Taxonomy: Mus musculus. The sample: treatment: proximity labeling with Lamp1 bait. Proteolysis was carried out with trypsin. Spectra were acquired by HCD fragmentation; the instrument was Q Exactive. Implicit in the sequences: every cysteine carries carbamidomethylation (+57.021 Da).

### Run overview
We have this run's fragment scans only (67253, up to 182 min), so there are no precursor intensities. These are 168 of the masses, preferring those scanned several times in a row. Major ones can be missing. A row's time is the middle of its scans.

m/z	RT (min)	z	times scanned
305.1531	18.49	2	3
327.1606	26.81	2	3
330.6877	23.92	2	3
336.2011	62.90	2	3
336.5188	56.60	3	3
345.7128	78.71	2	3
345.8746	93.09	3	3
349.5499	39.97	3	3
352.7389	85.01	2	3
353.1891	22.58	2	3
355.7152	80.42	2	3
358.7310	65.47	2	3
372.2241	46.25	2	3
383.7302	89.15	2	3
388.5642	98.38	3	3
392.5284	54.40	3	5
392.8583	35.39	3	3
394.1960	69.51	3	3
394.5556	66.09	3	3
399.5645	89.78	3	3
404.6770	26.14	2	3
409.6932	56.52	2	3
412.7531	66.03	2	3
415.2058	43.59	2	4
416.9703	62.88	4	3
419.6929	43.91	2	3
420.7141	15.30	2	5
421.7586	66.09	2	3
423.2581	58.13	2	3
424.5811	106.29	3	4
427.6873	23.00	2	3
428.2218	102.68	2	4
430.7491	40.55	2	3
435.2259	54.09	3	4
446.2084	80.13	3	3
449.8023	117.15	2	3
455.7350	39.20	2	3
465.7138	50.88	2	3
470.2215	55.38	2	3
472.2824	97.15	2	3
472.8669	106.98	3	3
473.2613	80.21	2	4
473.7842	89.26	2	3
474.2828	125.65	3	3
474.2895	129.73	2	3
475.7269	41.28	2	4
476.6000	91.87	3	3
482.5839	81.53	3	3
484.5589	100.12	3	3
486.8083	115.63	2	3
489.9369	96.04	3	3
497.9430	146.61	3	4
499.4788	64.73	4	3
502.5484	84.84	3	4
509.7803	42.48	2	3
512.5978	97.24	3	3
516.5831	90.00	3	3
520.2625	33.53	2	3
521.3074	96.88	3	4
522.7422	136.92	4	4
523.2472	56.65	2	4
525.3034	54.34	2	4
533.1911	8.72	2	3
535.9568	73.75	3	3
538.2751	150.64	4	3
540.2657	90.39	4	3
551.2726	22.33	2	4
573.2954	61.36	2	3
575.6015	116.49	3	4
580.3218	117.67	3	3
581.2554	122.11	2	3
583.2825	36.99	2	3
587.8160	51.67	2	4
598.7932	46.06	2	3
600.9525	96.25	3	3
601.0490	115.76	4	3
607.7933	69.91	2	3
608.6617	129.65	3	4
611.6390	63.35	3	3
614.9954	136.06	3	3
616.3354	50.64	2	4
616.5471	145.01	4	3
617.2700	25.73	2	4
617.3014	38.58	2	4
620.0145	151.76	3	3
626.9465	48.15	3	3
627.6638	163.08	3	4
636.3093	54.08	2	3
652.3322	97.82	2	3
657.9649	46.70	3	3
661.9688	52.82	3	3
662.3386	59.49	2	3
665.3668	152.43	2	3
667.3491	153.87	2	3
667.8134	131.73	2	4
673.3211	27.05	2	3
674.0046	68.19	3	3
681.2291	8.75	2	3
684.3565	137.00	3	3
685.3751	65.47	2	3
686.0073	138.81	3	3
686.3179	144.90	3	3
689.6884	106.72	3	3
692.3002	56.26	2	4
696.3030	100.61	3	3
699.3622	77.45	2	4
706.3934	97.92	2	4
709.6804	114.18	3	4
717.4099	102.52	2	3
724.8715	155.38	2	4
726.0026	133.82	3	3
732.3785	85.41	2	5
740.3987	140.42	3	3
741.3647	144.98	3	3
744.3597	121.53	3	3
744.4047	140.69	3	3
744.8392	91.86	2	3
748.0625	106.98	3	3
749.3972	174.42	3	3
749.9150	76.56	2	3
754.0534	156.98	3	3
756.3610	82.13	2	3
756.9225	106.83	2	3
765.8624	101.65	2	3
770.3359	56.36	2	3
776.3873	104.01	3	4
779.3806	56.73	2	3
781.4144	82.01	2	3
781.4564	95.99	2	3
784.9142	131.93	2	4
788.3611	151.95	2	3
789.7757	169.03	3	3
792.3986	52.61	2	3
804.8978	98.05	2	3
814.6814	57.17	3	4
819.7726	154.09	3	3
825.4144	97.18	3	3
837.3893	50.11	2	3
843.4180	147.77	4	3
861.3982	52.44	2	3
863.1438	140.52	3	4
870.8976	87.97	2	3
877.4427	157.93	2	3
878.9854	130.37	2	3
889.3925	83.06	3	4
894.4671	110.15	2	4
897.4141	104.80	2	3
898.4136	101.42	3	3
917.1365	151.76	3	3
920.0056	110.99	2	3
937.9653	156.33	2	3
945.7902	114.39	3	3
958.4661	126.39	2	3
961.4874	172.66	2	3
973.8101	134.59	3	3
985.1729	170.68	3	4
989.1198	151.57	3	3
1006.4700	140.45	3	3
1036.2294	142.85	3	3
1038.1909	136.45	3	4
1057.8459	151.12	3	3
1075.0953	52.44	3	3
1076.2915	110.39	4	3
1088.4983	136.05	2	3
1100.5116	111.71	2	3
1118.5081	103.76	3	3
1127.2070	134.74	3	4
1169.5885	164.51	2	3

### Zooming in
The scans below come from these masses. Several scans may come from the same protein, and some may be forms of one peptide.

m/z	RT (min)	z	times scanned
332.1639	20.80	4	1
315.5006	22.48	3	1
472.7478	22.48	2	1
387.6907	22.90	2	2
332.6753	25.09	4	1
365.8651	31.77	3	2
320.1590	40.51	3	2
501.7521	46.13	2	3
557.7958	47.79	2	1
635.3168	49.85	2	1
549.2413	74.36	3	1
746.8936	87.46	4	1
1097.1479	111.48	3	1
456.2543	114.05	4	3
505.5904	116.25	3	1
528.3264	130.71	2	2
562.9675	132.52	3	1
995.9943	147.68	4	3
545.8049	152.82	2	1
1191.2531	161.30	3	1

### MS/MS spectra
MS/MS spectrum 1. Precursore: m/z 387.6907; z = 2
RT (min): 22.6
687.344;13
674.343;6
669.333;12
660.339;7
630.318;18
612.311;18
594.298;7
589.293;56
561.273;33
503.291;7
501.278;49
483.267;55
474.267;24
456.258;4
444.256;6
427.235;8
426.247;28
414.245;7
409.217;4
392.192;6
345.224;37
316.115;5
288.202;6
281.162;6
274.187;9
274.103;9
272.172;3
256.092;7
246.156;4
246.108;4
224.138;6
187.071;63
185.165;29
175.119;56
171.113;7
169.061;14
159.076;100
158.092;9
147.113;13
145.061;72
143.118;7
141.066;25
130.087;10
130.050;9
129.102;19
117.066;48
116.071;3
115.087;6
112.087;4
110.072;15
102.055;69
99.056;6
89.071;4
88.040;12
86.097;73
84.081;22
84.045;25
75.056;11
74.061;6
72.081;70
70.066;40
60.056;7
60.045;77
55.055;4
Putative IDs: {"SGSSPSPR": "fairly confident"}
From: Anion exchange protein 3 (Slc4a3, P16283)
Fragment assignments:
60.045  a1
145.061  b2
175.119  y1
117.066  a2
70.066  Imm-P
630.318  y6
612.311  y6-H2O
687.344  y7
669.333  y7-H2O
158.092  y1-NH3
112.087  Imm-R-NH3
456.258  y4
272.172  y2

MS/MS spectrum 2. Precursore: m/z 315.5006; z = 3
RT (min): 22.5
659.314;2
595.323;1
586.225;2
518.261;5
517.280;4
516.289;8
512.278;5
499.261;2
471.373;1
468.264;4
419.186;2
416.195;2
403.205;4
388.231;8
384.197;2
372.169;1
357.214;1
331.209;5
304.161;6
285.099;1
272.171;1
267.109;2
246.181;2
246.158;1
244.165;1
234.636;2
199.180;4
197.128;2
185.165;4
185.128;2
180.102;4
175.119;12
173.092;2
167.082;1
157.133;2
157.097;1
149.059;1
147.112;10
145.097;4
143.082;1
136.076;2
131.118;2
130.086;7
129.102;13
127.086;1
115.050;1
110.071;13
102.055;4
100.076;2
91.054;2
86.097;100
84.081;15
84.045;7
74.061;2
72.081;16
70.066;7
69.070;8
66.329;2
Putative IDs: {"IATM(+15.99)HEVK": "fairly confident"}
From: Elongation factor G, mitochondrial (Gfm1, Q8K0D5)
Fragment assignments:
86.097  Imm-L/I
72.081  Imm-V
84.081  Imm-K-NH3
129.102  y1-H2O
110.071  Imm-H
147.112  y1
130.086  y1-NH3
84.045  Imm-E-H2O
512.278  y4
145.097  internal AT-CO
102.055  Imm-E
267.109  internal HE
659.314  y5
246.181  y2
74.061  y1²⁺
157.133  a2
185.128  b2
173.092  internal AT
285.099  internal M(+15.99)H
357.214  y3-H2O
372.169  y6-NH3²⁺

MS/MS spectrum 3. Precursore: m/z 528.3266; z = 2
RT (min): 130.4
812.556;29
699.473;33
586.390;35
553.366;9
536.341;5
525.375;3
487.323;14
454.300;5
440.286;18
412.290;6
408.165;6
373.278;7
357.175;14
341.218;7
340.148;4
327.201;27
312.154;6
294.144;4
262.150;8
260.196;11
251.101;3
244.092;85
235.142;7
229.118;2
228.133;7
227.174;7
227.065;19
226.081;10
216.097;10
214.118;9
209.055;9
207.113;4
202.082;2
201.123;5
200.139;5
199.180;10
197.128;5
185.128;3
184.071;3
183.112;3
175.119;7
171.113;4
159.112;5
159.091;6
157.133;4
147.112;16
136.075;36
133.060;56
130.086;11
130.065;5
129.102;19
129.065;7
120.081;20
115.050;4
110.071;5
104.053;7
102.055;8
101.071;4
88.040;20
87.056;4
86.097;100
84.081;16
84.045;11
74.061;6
Putative IDs: {"DQLIVNLLK": "confident"}
From: L-lactate dehydrogenase A chain (Ldha, P06151)
Fragment assignments:
86.097  Imm-L/I
244.092  b2
586.390  y5
699.473  y6
812.556  y7
327.201  internal IVN
88.040  a1
129.102  y1-H2O
227.065  b2-NH3
440.286  internal LIVN
147.112  y1
84.081  Imm-K-NH3
487.323  y4
357.175  b3
130.086  y1-NH3
260.196  y2
84.045  Imm-Q-NH3
226.081  b2-H2O
199.180  internal LI-CO
216.097  a2
214.118  internal VN
341.218  internal NLL
227.174  internal LI
228.133  internal NL
373.278  y3
454.300  internal QLIV
200.139  internal NL-CO
87.056  Imm-N
101.071  Imm-Q
340.148  b3-NH3

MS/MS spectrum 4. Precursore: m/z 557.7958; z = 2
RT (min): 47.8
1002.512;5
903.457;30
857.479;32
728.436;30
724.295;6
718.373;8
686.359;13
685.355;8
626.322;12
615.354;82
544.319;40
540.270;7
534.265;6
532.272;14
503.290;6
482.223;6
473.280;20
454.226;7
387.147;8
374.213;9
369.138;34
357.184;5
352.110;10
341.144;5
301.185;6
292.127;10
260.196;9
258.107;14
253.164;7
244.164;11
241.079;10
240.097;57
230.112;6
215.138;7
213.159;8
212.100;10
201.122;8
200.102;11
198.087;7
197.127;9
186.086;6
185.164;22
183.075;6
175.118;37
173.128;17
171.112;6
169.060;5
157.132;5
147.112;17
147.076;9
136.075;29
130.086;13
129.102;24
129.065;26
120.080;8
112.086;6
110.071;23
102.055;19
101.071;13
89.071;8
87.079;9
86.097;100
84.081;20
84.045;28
Putative IDs: {"EQEIAAVQAR": "confident"}
From: Ribosome-binding protein 1 (Rrbp1, Q99PL5)
Fragment assignments:
86.097  Imm-L/I
615.354  y6
240.097  b2-H2O
544.319  y5
175.118  y1
369.138  b3-H2O
857.479  y8
728.436  y7
84.045  Imm-E-H2O
473.280  y4
102.055  a1
258.107  b2
101.071  Imm-Q
200.102  internal QA
241.079  b2-NH3
374.213  y3
387.147  b3
230.112  a2
171.112  internal AV
482.223  b4-H2O
112.086  Imm-R-NH3
357.184  y3-NH3

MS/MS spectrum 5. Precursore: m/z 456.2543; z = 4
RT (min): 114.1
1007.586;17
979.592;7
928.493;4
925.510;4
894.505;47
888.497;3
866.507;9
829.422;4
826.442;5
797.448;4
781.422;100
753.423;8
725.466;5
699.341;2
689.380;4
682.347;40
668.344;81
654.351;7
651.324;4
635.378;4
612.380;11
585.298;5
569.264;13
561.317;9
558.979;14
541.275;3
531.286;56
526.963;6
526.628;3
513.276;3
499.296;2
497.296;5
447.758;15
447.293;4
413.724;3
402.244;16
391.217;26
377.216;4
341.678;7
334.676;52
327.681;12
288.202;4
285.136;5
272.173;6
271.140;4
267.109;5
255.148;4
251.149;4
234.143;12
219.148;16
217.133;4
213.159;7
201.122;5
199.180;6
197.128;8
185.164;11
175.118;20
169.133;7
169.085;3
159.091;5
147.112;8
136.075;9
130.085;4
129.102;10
Putative IDs: {"FPDREALVILHENIR": "confident"}
From: Medium-chain acyl-CoA ligase ACSF2, mitochondrial (Acsf2, Q8VCW8)
Fragment assignments:
781.422  y6
668.344  y5
531.286  y4
334.676  y5²⁺
894.505  y7
682.347  internal PDREAL
391.217  y6²⁺
175.118  y1
402.244  y3
447.758  y7²⁺
558.979  y14³⁺
569.264  internal PDREA
185.164  internal LV-CO
213.159  internal LV
526.963  y13³⁺ 13C
497.296  y8²⁺
267.109  internal HE
251.149  internal LH
651.324  y5-NH3
288.202  y2
928.493  b8
217.133  a2
829.422  b7
513.276  y4-H2O
526.628  y13³⁺

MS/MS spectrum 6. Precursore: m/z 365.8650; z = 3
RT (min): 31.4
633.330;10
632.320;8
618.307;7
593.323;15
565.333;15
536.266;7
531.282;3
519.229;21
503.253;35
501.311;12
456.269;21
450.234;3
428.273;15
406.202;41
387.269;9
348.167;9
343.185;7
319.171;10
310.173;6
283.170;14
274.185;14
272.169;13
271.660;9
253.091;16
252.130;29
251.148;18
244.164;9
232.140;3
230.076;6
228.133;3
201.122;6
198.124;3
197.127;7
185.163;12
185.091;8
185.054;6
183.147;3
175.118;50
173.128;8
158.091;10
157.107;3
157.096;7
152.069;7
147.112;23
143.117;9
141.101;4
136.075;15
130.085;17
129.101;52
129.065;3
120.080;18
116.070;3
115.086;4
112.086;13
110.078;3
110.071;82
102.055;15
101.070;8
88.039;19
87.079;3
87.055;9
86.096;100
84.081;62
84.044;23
Putative IDs: {"RWIHPSSGR": "confident"}
From: Adenylate kinase 4, mitochondrial (Ak4, Q9WUR9)
Fragment assignments:
86.096  Imm-L/I
110.071  Imm-H
175.118  y1
406.202  y4
503.253  y5
252.130  y5²⁺
456.269  b3
251.148  internal IH
428.273  a3
565.333  a4
593.323  b4
112.086  Imm-R-NH3
158.091  y1-NH3
319.171  y3
185.091  internal PS
157.096  internal PS-CO
343.185  b2
157.107  y1-H2O
232.140  y2

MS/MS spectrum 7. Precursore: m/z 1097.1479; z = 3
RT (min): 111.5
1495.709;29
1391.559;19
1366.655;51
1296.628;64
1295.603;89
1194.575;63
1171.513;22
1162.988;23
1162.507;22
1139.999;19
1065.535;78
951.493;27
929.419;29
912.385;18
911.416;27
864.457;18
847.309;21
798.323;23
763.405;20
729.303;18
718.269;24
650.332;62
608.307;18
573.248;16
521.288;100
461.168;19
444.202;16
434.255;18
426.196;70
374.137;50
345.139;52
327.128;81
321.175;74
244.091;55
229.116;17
Putative IDs: {"DQTVESSSLPM(+15.99)ESQEEEATENSTLESLSSK isolated at M+1": "leaning", "DQTVESSSLPM(+15.99)ESQ(+0.98)EEEATENSTLESLSSK": "doubtful"}
From: Metabotropic glycine receptor (Gpr158, Q8C419)
Fragment assignments under the best match:
521.288  y5
1295.603  y12
327.128  b3-H2O
1065.535  y10
321.175  y3
426.196  b4-H2O
1194.575  y11
650.332  y6
244.091  b2
345.139  b3
1366.655  y13
374.137  internal PM(+15.99)E
929.419  b9-H2O
1495.709  y14
951.493  y9
718.269  internal PM(+15.99)ESQE
1162.988  y21-NH3²⁺
1162.507  y21-H2O²⁺
1171.513  y21²⁺
763.405  y7
461.168  internal PM(+15.99)ES
729.303  b7-H2O
864.457  y8
434.255  y4
229.116  internal VE
573.248  b5
444.202  b4

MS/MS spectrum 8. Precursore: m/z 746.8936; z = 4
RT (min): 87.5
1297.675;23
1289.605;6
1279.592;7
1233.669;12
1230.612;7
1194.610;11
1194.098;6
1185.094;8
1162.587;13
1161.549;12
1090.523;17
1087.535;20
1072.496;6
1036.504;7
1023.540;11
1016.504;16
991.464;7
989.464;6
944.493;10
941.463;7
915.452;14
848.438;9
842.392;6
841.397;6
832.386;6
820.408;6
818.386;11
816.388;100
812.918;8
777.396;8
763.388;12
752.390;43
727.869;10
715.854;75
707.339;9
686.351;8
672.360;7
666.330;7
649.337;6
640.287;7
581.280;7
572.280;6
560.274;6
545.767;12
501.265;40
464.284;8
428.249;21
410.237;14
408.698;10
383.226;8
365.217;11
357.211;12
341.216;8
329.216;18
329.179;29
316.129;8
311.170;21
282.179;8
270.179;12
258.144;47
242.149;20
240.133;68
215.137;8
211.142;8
Putative IDs: {"VSAVAVAPTSVHSSVGHTPIATVPAM(+15.99)PQEK": "fairly confident"}
From: Ribosome-binding protein 1 (Rrbp1, Q99PL5)
Fragment assignments:
816.388  y7
240.133  b3-H2O
258.144  b3
752.390  y7-CH4SO
501.265  y4
329.179  internal SAVA
1297.675  y12
428.249  b5
1087.535  y10
242.149  internal AVA
329.216  a4
1016.504  y9
915.452  y8
410.237  b5-H2O
357.211  b4
1233.669  y12-CH4SO
270.179  internal VAV
1194.610  y23²⁺ 13C
1023.540  y10-CH4SO
408.698  y7²⁺
341.216  internal AVAV
211.142  internal PI
316.129  internal PAM(+15.99)
282.179  internal PIA
1185.094  y23-H2O²⁺
383.226  internal TPIA
1194.098  y23²⁺
649.337  y12²⁺

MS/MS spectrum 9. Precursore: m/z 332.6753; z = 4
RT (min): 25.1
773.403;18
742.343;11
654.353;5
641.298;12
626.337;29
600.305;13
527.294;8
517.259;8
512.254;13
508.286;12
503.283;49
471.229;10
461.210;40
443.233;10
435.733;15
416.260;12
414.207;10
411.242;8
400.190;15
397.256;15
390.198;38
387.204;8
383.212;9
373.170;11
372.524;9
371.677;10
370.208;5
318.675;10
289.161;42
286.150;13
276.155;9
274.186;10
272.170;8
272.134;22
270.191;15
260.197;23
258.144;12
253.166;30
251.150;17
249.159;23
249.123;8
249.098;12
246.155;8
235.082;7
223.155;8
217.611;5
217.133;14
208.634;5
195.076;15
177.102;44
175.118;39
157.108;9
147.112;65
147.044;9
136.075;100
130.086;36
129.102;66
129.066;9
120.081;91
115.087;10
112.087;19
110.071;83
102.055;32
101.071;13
Putative IDs: {"LREQM(+15.99)EQHLK": "confident"}
From: Medium-chain acyl-CoA ligase ACSF2, mitochondrial (Acsf2, Q8VCW8)
Fragment assignments:
110.071  Imm-H
129.102  y1-H2O
147.112  y1
130.086  y1-NH3
102.055  Imm-E
253.166  b2-NH3
260.197  y2
112.087  Imm-R-NH3
397.256  y3
270.191  b2
101.071  Imm-Q
508.286  y4-NH3
443.233  precursor³⁺
318.675  y5-H2O²⁺
414.207  internal REQ
527.294  b4
654.353  y5

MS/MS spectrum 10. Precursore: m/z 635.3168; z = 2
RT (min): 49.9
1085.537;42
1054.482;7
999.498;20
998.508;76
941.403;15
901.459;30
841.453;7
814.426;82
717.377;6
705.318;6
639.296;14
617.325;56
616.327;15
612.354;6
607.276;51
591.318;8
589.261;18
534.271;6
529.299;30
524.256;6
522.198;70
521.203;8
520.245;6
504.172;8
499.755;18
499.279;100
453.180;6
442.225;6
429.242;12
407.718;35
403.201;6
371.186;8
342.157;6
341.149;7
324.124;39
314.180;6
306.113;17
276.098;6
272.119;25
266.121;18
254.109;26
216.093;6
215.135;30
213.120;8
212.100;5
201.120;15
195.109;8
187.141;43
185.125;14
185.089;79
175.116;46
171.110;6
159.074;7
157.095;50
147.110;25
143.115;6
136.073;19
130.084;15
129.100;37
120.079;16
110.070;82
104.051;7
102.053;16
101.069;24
Putative IDs: {"SPSPSTGTRSHR": "fairly confident"}
From: Mitochondria-eating protein (Spata18, Q0P557)
Fragment assignments:
814.426  y7
110.070  Imm-H
185.089  b2
998.508  y9
157.095  a2
175.116  y1
1085.537  y10
407.718  y7²⁺
901.459  y8
254.109  b3-H2O
272.119  b3
499.755  y9²⁺
159.074  internal TG
534.271  y10-H2O²⁺
442.225  y8-H2O²⁺

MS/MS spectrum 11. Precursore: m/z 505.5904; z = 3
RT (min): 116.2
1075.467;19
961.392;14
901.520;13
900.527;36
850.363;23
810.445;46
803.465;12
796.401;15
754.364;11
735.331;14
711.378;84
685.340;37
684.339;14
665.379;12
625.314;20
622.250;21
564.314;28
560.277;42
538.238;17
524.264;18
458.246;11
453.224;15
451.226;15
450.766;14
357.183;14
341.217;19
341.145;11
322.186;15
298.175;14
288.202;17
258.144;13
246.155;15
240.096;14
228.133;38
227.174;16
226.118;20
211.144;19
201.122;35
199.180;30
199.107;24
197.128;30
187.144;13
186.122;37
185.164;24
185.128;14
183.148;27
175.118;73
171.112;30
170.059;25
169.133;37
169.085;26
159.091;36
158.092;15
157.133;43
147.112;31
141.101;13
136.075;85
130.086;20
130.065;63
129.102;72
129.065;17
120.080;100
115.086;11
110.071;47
Putative IDs: {"QVLVAPGN(+0.98)AGTACAGK": "tentative"}
From: Trifunctional purine biosynthetic protein adenosine-3 (Gart, Q64737), if the peptide is right
Fragment assignments:
129.102  y1-H2O
228.133  b2
685.340  y15-NH3²⁺
186.122  y2-H2O
147.112  y1
850.363  y9
130.086  y1-NH3
341.217  b3
1075.467  y12
538.238  y12²⁺
735.331  y8
258.144  y3-NH3
665.379  b7

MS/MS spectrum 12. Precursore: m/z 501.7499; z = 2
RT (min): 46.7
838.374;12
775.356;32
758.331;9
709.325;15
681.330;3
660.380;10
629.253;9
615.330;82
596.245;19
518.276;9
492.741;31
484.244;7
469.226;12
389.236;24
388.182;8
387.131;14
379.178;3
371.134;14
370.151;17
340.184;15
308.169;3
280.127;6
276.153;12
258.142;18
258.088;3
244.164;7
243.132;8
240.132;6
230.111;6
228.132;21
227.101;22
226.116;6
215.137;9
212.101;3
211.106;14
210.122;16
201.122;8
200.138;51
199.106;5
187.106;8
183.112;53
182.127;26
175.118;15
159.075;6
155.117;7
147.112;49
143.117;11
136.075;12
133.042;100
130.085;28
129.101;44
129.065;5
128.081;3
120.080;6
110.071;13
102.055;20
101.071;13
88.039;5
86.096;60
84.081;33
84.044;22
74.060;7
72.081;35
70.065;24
Putative IDs: {"QVCPELEK": "confident"}
From: Medium-chain acyl-CoA ligase ACSF2, mitochondrial (Acsf2, Q8VCW8)
Fragment assignments:
133.042  Imm-C(cam)
615.330  y5
86.096  Imm-L/I
200.138  a2
147.112  y1
129.101  y1-H2O
72.081  Imm-V
84.081  Imm-K-NH3
775.356  y6
492.741  precursor-H2O²⁺
130.085  y1-NH3
70.065  Imm-P
389.236  y3
227.101  internal PE
84.044  Imm-E-H2O
228.132  b2
102.055  Imm-E
596.245  b5-H2O
258.142  y2-H2O
370.151  b3-H2O
210.122  b2-H2O
709.325  b6-H2O
340.184  internal PEL
371.134  b3-NH3
387.131  internal CPE
211.106  b2-NH3
101.071  a1
276.153  y2
469.226  internal PELE
838.374  b7-H2O
518.276  y4
215.137  internal EL-CO
758.331  y6-NH3
388.182  y6²⁺
243.132  internal EL
199.106  internal PE-CO
379.178  y6-H2O²⁺
258.088  internal CP
308.169  y5²⁺

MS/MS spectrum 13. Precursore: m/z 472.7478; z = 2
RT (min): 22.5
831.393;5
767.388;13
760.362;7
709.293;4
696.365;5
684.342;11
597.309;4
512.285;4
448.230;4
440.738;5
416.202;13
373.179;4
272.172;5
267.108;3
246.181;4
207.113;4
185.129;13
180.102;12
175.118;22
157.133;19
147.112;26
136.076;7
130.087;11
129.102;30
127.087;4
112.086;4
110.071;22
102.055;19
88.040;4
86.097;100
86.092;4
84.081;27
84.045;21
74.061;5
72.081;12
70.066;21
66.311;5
The same neutral mass as scan 2, at another charge and at about the same time. Recurring here: that scan's b2, y1, y2 and y4.
Putative IDs: {"IATM(+15.99)HEVK": "confident"}
From: Elongation factor G, mitochondrial (Gfm1, Q8K0D5)
Fragment assignments:
86.097  Imm-L/I
129.102  y1-H2O
84.081  Imm-K-NH3
147.112  y1
110.071  Imm-H
84.045  Imm-E-H2O
102.055  Imm-E
157.133  a2
185.129  b2
416.202  y7²⁺
72.081  Imm-V
130.087  y1-NH3
760.362  y6
74.061  Imm-T
831.393  y7
696.365  y6-CH4SO
246.181  y2
512.285  y4
267.108  internal HE

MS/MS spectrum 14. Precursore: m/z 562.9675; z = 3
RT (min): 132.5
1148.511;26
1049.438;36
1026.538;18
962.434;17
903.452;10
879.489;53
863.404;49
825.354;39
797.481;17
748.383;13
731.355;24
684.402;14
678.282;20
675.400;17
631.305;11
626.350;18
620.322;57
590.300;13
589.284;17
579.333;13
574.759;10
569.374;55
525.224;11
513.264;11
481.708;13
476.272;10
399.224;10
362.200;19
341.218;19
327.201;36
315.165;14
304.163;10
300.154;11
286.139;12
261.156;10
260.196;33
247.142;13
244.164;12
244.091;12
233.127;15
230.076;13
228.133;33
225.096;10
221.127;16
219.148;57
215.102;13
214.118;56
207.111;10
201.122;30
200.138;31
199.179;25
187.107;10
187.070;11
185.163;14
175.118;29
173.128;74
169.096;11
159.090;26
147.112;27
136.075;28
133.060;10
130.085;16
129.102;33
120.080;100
Putative IDs: {"VNIIGEVVDQGSTDLK": "confident"}
From: Gamma-adducin (Add3, Q9QYB5)
Fragment assignments:
620.322  y6
214.118  b2
863.404  y8
327.201  b3
260.196  y2
129.102  y1-H2O
147.112  y1
731.355  y7-NH3
341.218  internal NII
626.350  b6
130.085  y1-NH3
748.383  y7
286.139  internal GEV
300.154  internal IGE
399.224  internal IGEV
476.272  y4
Likely interfering peptide: SLNLLVSHFMENER (3+, m/z 563.62): y1 175.118, b2 201.122, b3 315.165, y5 678.282, y6 825.354, y8 1049.438, y9 1148.511

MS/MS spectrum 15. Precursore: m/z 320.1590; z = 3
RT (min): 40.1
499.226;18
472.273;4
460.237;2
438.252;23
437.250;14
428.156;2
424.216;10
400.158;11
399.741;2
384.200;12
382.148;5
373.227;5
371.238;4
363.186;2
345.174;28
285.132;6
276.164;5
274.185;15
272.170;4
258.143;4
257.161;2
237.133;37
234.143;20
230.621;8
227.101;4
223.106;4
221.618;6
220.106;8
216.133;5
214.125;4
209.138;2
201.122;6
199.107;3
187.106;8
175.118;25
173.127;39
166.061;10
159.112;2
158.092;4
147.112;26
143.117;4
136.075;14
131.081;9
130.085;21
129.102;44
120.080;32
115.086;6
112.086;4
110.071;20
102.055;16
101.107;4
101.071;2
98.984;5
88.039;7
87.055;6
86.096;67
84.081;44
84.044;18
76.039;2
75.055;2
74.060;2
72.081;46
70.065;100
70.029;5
Putative IDs: {"VHFDPESK": "confident"}
From: Elongation factor G, mitochondrial (Gfm1, Q8K0D5)
Fragment assignments:
70.065  Imm-P
72.081  Imm-V
84.081  Imm-K-NH3
129.102  y1-H2O
237.133  b2
120.080  Imm-F
345.174  y3-H2O
147.112  y1
130.085  y1-NH3
110.071  Imm-H
234.143  y2
499.226  b4
84.044  Imm-E-H2O
102.055  Imm-E
384.200  b3
400.158  internal HFD
230.621  y4²⁺
88.039  Imm-D
285.132  internal HF
221.618  y4-H2O²⁺
216.133  y2-H2O
101.107  Imm-K
227.101  internal PE
199.107  internal PE-CO
363.186  y3
209.138  a2
74.060  y1²⁺
460.237  y4

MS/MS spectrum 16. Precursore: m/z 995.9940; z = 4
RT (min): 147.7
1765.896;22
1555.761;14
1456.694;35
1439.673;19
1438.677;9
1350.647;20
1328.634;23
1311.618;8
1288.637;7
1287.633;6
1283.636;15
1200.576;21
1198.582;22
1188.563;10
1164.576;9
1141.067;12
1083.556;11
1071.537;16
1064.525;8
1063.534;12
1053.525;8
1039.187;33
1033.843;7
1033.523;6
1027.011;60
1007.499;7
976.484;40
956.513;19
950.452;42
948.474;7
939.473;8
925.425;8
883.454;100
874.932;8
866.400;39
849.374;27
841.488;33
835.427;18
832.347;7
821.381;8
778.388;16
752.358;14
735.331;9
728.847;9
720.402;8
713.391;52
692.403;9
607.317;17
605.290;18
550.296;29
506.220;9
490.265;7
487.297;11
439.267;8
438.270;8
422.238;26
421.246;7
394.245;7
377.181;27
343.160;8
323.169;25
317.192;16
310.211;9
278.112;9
Putative IDs: {"VYNLDFNPPQVQGIDDITGEPLVQQEDDKPEAVAAR": "confident"}
From: Adenylate kinase 4, mitochondrial (Ak4, Q9WUR9)
Fragment assignments:
883.454  y16²⁺
1027.011  y19²⁺
713.391  y7
976.484  y18²⁺
866.400  b7
1456.694  y13
841.488  y8
1039.187  y29³⁺
550.296  internal PPQVQ
849.374  b7-NH3
377.181  b3
422.238  internal PPQV
323.169  internal PPQ
1328.634  y12
1765.896  y16
1198.582  y22²⁺
1200.576  y11
956.513  y9
1439.673  y13-NH3
605.290  b5
607.317  internal PPQVQG
317.192  y3
778.388  y14²⁺
1071.537  y10
1283.636  y24²⁺
752.358  b6
1555.761  y14
1141.067  y21²⁺
487.297  y5
1083.556  y20²⁺
1188.563  b10
278.112  internal YN
728.847  y13²⁺
1164.576  y32³⁺
310.211  internal PLV
735.331  b6-NH3
506.220  internal YNLD
1438.677  y13-H2O
438.270  internal PLVQ
1053.525  y10-H2O
1311.618  y12-NH3
343.160  internal NLD
874.932  y16-NH3²⁺
421.246  y8²⁺
490.265  b4
1288.637  b11 13C
1287.633  b11

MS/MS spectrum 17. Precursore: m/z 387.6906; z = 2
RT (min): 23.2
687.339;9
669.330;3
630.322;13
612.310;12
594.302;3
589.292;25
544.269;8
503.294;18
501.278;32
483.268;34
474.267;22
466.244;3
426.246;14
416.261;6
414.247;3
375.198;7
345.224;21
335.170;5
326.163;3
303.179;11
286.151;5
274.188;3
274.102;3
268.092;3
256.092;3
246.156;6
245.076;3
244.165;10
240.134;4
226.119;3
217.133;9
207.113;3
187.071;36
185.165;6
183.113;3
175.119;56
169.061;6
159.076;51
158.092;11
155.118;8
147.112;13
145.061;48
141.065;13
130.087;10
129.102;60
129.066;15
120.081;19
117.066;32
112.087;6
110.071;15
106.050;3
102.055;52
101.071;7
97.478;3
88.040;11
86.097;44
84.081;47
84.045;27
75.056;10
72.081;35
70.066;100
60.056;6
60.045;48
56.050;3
Putative IDs: {"NADVEAR": "leaning"}
Fragment assignments:
175.119  y1
102.055  Imm-E
72.081  Imm-V
84.045  Imm-E-H2O
589.292  y5
474.267  y4
158.092  a2
88.040  Imm-D
375.198  y3
169.061  b2-NH3
246.156  y2
112.087  Imm-R-NH3

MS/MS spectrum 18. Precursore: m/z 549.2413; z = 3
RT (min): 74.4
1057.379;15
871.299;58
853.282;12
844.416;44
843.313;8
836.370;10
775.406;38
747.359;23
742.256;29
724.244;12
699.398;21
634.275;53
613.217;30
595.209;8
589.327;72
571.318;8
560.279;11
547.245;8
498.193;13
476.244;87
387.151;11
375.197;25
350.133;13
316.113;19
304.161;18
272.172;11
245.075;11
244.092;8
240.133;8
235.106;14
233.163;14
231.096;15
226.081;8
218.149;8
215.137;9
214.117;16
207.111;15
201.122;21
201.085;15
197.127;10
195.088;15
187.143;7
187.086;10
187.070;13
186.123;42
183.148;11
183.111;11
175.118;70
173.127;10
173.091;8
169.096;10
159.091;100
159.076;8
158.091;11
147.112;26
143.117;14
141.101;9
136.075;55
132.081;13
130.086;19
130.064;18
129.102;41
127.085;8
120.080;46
Putative IDs: {"HGSSEDEEWLTAER": "confident"}
From: Ubiquitin carboxyl-terminal hydrolase 9X (Usp9x, P70398)
Fragment assignments:
159.091  Imm-W
476.244  y4
589.327  y5
175.118  y1
871.299  b8
775.406  y6
613.217  b6
742.256  b7
375.197  y3
304.161  y2
195.088  b2
1057.379  b9
201.085  internal AE
498.193  b5
724.244  b7-H2O
245.075  internal ED
158.091  y1-NH3
197.127  internal LT-H2O
215.137  internal LT
595.209  b6-H2O
173.091  internal TA
571.318  y5-H2O
843.313  a8
187.143  internal LT-CO
Likely interfering peptide: NVTELNEPLSNEER (3+, m/z 548.60): b2 214.117, y4 547.245, y5 634.275, y6 747.359, y7 844.416

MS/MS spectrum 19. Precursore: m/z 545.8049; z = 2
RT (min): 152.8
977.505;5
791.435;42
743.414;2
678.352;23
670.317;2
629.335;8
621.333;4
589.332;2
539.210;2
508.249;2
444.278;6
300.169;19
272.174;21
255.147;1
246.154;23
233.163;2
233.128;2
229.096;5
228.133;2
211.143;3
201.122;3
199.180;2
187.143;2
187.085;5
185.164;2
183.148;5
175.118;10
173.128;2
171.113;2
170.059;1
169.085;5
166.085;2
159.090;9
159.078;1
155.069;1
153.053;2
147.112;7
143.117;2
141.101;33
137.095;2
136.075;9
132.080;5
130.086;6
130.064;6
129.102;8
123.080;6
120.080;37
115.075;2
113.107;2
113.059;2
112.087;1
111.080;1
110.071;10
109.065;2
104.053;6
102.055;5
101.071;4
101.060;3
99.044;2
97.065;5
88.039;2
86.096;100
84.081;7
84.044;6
Putative IDs: {"IWLGLFDAR": "confident"}
From: Arf-GAP domain and FG repeat-containing protein 2 (Agfg2, Q80WC7)
Fragment assignments:
86.096  Imm-L/I
791.435  y7
120.080  Imm-F
246.154  y2
678.352  y6
272.174  a2
300.169  b2
175.118  y1
159.090  Imm-W
977.505  y8
621.333  y5
143.117  internal LG-CO
171.113  internal LG
508.249  y4
88.039  Imm-D
112.087  Imm-R-NH3

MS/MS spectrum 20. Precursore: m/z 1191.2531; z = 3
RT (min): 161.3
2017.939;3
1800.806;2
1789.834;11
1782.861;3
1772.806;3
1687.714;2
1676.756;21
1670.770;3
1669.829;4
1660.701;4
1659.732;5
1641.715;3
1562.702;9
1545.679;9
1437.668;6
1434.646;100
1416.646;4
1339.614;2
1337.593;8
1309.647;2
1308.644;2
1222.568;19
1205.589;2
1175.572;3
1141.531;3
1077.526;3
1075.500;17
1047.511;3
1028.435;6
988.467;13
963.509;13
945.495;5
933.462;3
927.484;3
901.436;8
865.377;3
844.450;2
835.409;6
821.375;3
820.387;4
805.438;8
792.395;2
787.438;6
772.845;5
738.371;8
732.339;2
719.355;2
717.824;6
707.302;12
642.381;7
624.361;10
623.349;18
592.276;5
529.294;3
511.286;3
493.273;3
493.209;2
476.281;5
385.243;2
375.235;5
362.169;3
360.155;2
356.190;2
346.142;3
Putative IDs: {"EKGTLLYGTPTM(+15.99)FVDILNQPDFSSYDFTSIR": "confident"}
From: Medium-chain acyl-CoA ligase ACSF2, mitochondrial (Acsf2, Q8VCW8)
Fragment assignments:
1434.646  y12
1676.756  y14
1222.568  y10
623.349  y5
1075.500  y9
988.467  y8
963.509  b9
707.302  internal PTM(+15.99)FVD
1789.834  y15
624.361  b6-H2O
1545.679  y13-NH3
1562.702  y13
1337.593  y11
901.436  y7
805.438  b7
738.371  y6
642.381  b6
835.409  b15²⁺
717.824  y12²⁺
787.438  b7-H2O
1659.732  y14-NH3
592.276  internal PTM(+15.99)FV
772.845  y13-H2O²⁺
375.235  y3
476.281  y4
945.495  b9-H2O
1416.646  y12-H2O
362.169  internal FVD
511.286  b5-H2O
2017.939  y17
1175.572  b21²⁺
1772.806  y15-NH3
529.294  b5
346.142  internal PTM(+15.99)
1309.647  b12 13C
360.155  internal PDF
719.355  b13-H2O²⁺
844.450  b8-H2O
356.190  internal LNQ
493.209  internal PTM(+15.99)F
1308.644  b12
385.243  internal GTLL

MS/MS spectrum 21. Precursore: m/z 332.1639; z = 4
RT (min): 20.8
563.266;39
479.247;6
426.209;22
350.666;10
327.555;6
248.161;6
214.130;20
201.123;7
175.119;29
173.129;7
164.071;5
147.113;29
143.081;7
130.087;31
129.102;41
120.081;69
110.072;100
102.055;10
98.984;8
Putative IDs: {"RGPDHHFSGSTK": "confident"}
From: Metabotropic glycine receptor (Gpr158, Q8C419)
Fragment assignments:
110.072  Imm-H
120.081  Imm-F
129.102  y1-H2O
563.266  b5
130.087  y1-NH3
147.113  y1
426.209  b4
214.130  b2
350.666  b6²⁺
479.247  y5
248.161  y2

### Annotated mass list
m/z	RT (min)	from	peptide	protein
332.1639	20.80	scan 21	RGPDHHFSGSTK	Gpr158
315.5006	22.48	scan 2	IATM(+15.99)HEVK	Gfm1
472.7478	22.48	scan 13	IATM(+15.99)HEVK	Gfm1
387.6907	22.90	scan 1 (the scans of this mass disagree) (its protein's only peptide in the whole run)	SGSSPSPR	Slc4a3 (rests on one peptide)
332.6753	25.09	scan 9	LREQM(+15.99)EQHLK	Acsf2
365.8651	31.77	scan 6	RWIHPSSGR	Ak4
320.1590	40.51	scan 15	VHFDPESK	Gfm1
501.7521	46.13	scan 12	QVCPELEK	Acsf2
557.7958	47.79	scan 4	EQEIAAVQAR	Rrbp1
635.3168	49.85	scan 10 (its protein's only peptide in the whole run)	SPSPSTGTRSHR	Spata18 (rests on one peptide)
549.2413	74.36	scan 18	HGSSEDEEWLTAER	Usp9x
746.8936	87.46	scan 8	VSAVAVAPTSVHSSVGHTPIATVPAM(+15.99)PQEK	Rrbp1
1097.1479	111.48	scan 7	DQTVESSSLPM(+15.99)ESQEEEATENSTLESLSSK isolated at M+1 (uncertain)	Gpr158
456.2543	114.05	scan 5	FPDREALVILHENIR	Acsf2
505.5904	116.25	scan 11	QVLVAPGN(+0.98)AGTACAGK (only a guess)	Gart, if the peptide is right
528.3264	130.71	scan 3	DQLIVNLLK	Ldha
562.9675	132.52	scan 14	VNIIGEVVDQGSTDLK	Add3
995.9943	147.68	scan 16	VYNLDFNPPQVQGIDDITGEPLVQQEDDKPEAVAAR	Ak4
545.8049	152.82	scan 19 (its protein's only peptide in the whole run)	IWLGLFDAR	Agfg2 (rests on one peptide)
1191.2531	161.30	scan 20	EKGTLLYGTPTM(+15.99)FVDILNQPDFSSYDFTSIR	Acsf2

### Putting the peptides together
- Scans 2, 13 and 15: 2 peptides of Elongation factor G, mitochondrial (Gfm1, Q8K0D5). These scans cover residues 74-81 and 482-489 of its 751 residues.
- Scans 4 and 8: 2 peptides of Ribosome-binding protein 1 (Rrbp1, Q99PL5). These scans cover residues 102-131 and 955-964 of its 1605 residues.
- Scans 5, 9, 12 and 20: 4 peptides of Medium-chain acyl-CoA ligase ACSF2, mitochondrial (Acsf2, Q8VCW8). These scans cover residues 85-99, 192-199, 348-378 and 605-614 of its 615 residues.
- Scans 6 and 16: 2 peptides of Adenylate kinase 4, mitochondrial (Ak4, Q9WUR9). These scans cover residues 126-170 of its 223 residues.
- Scans 7 and 21: 2 peptides of Metabotropic glycine receptor (Gpr158, Q8C419). These scans cover residues 372-383 and 826-855 of its 1200 residues.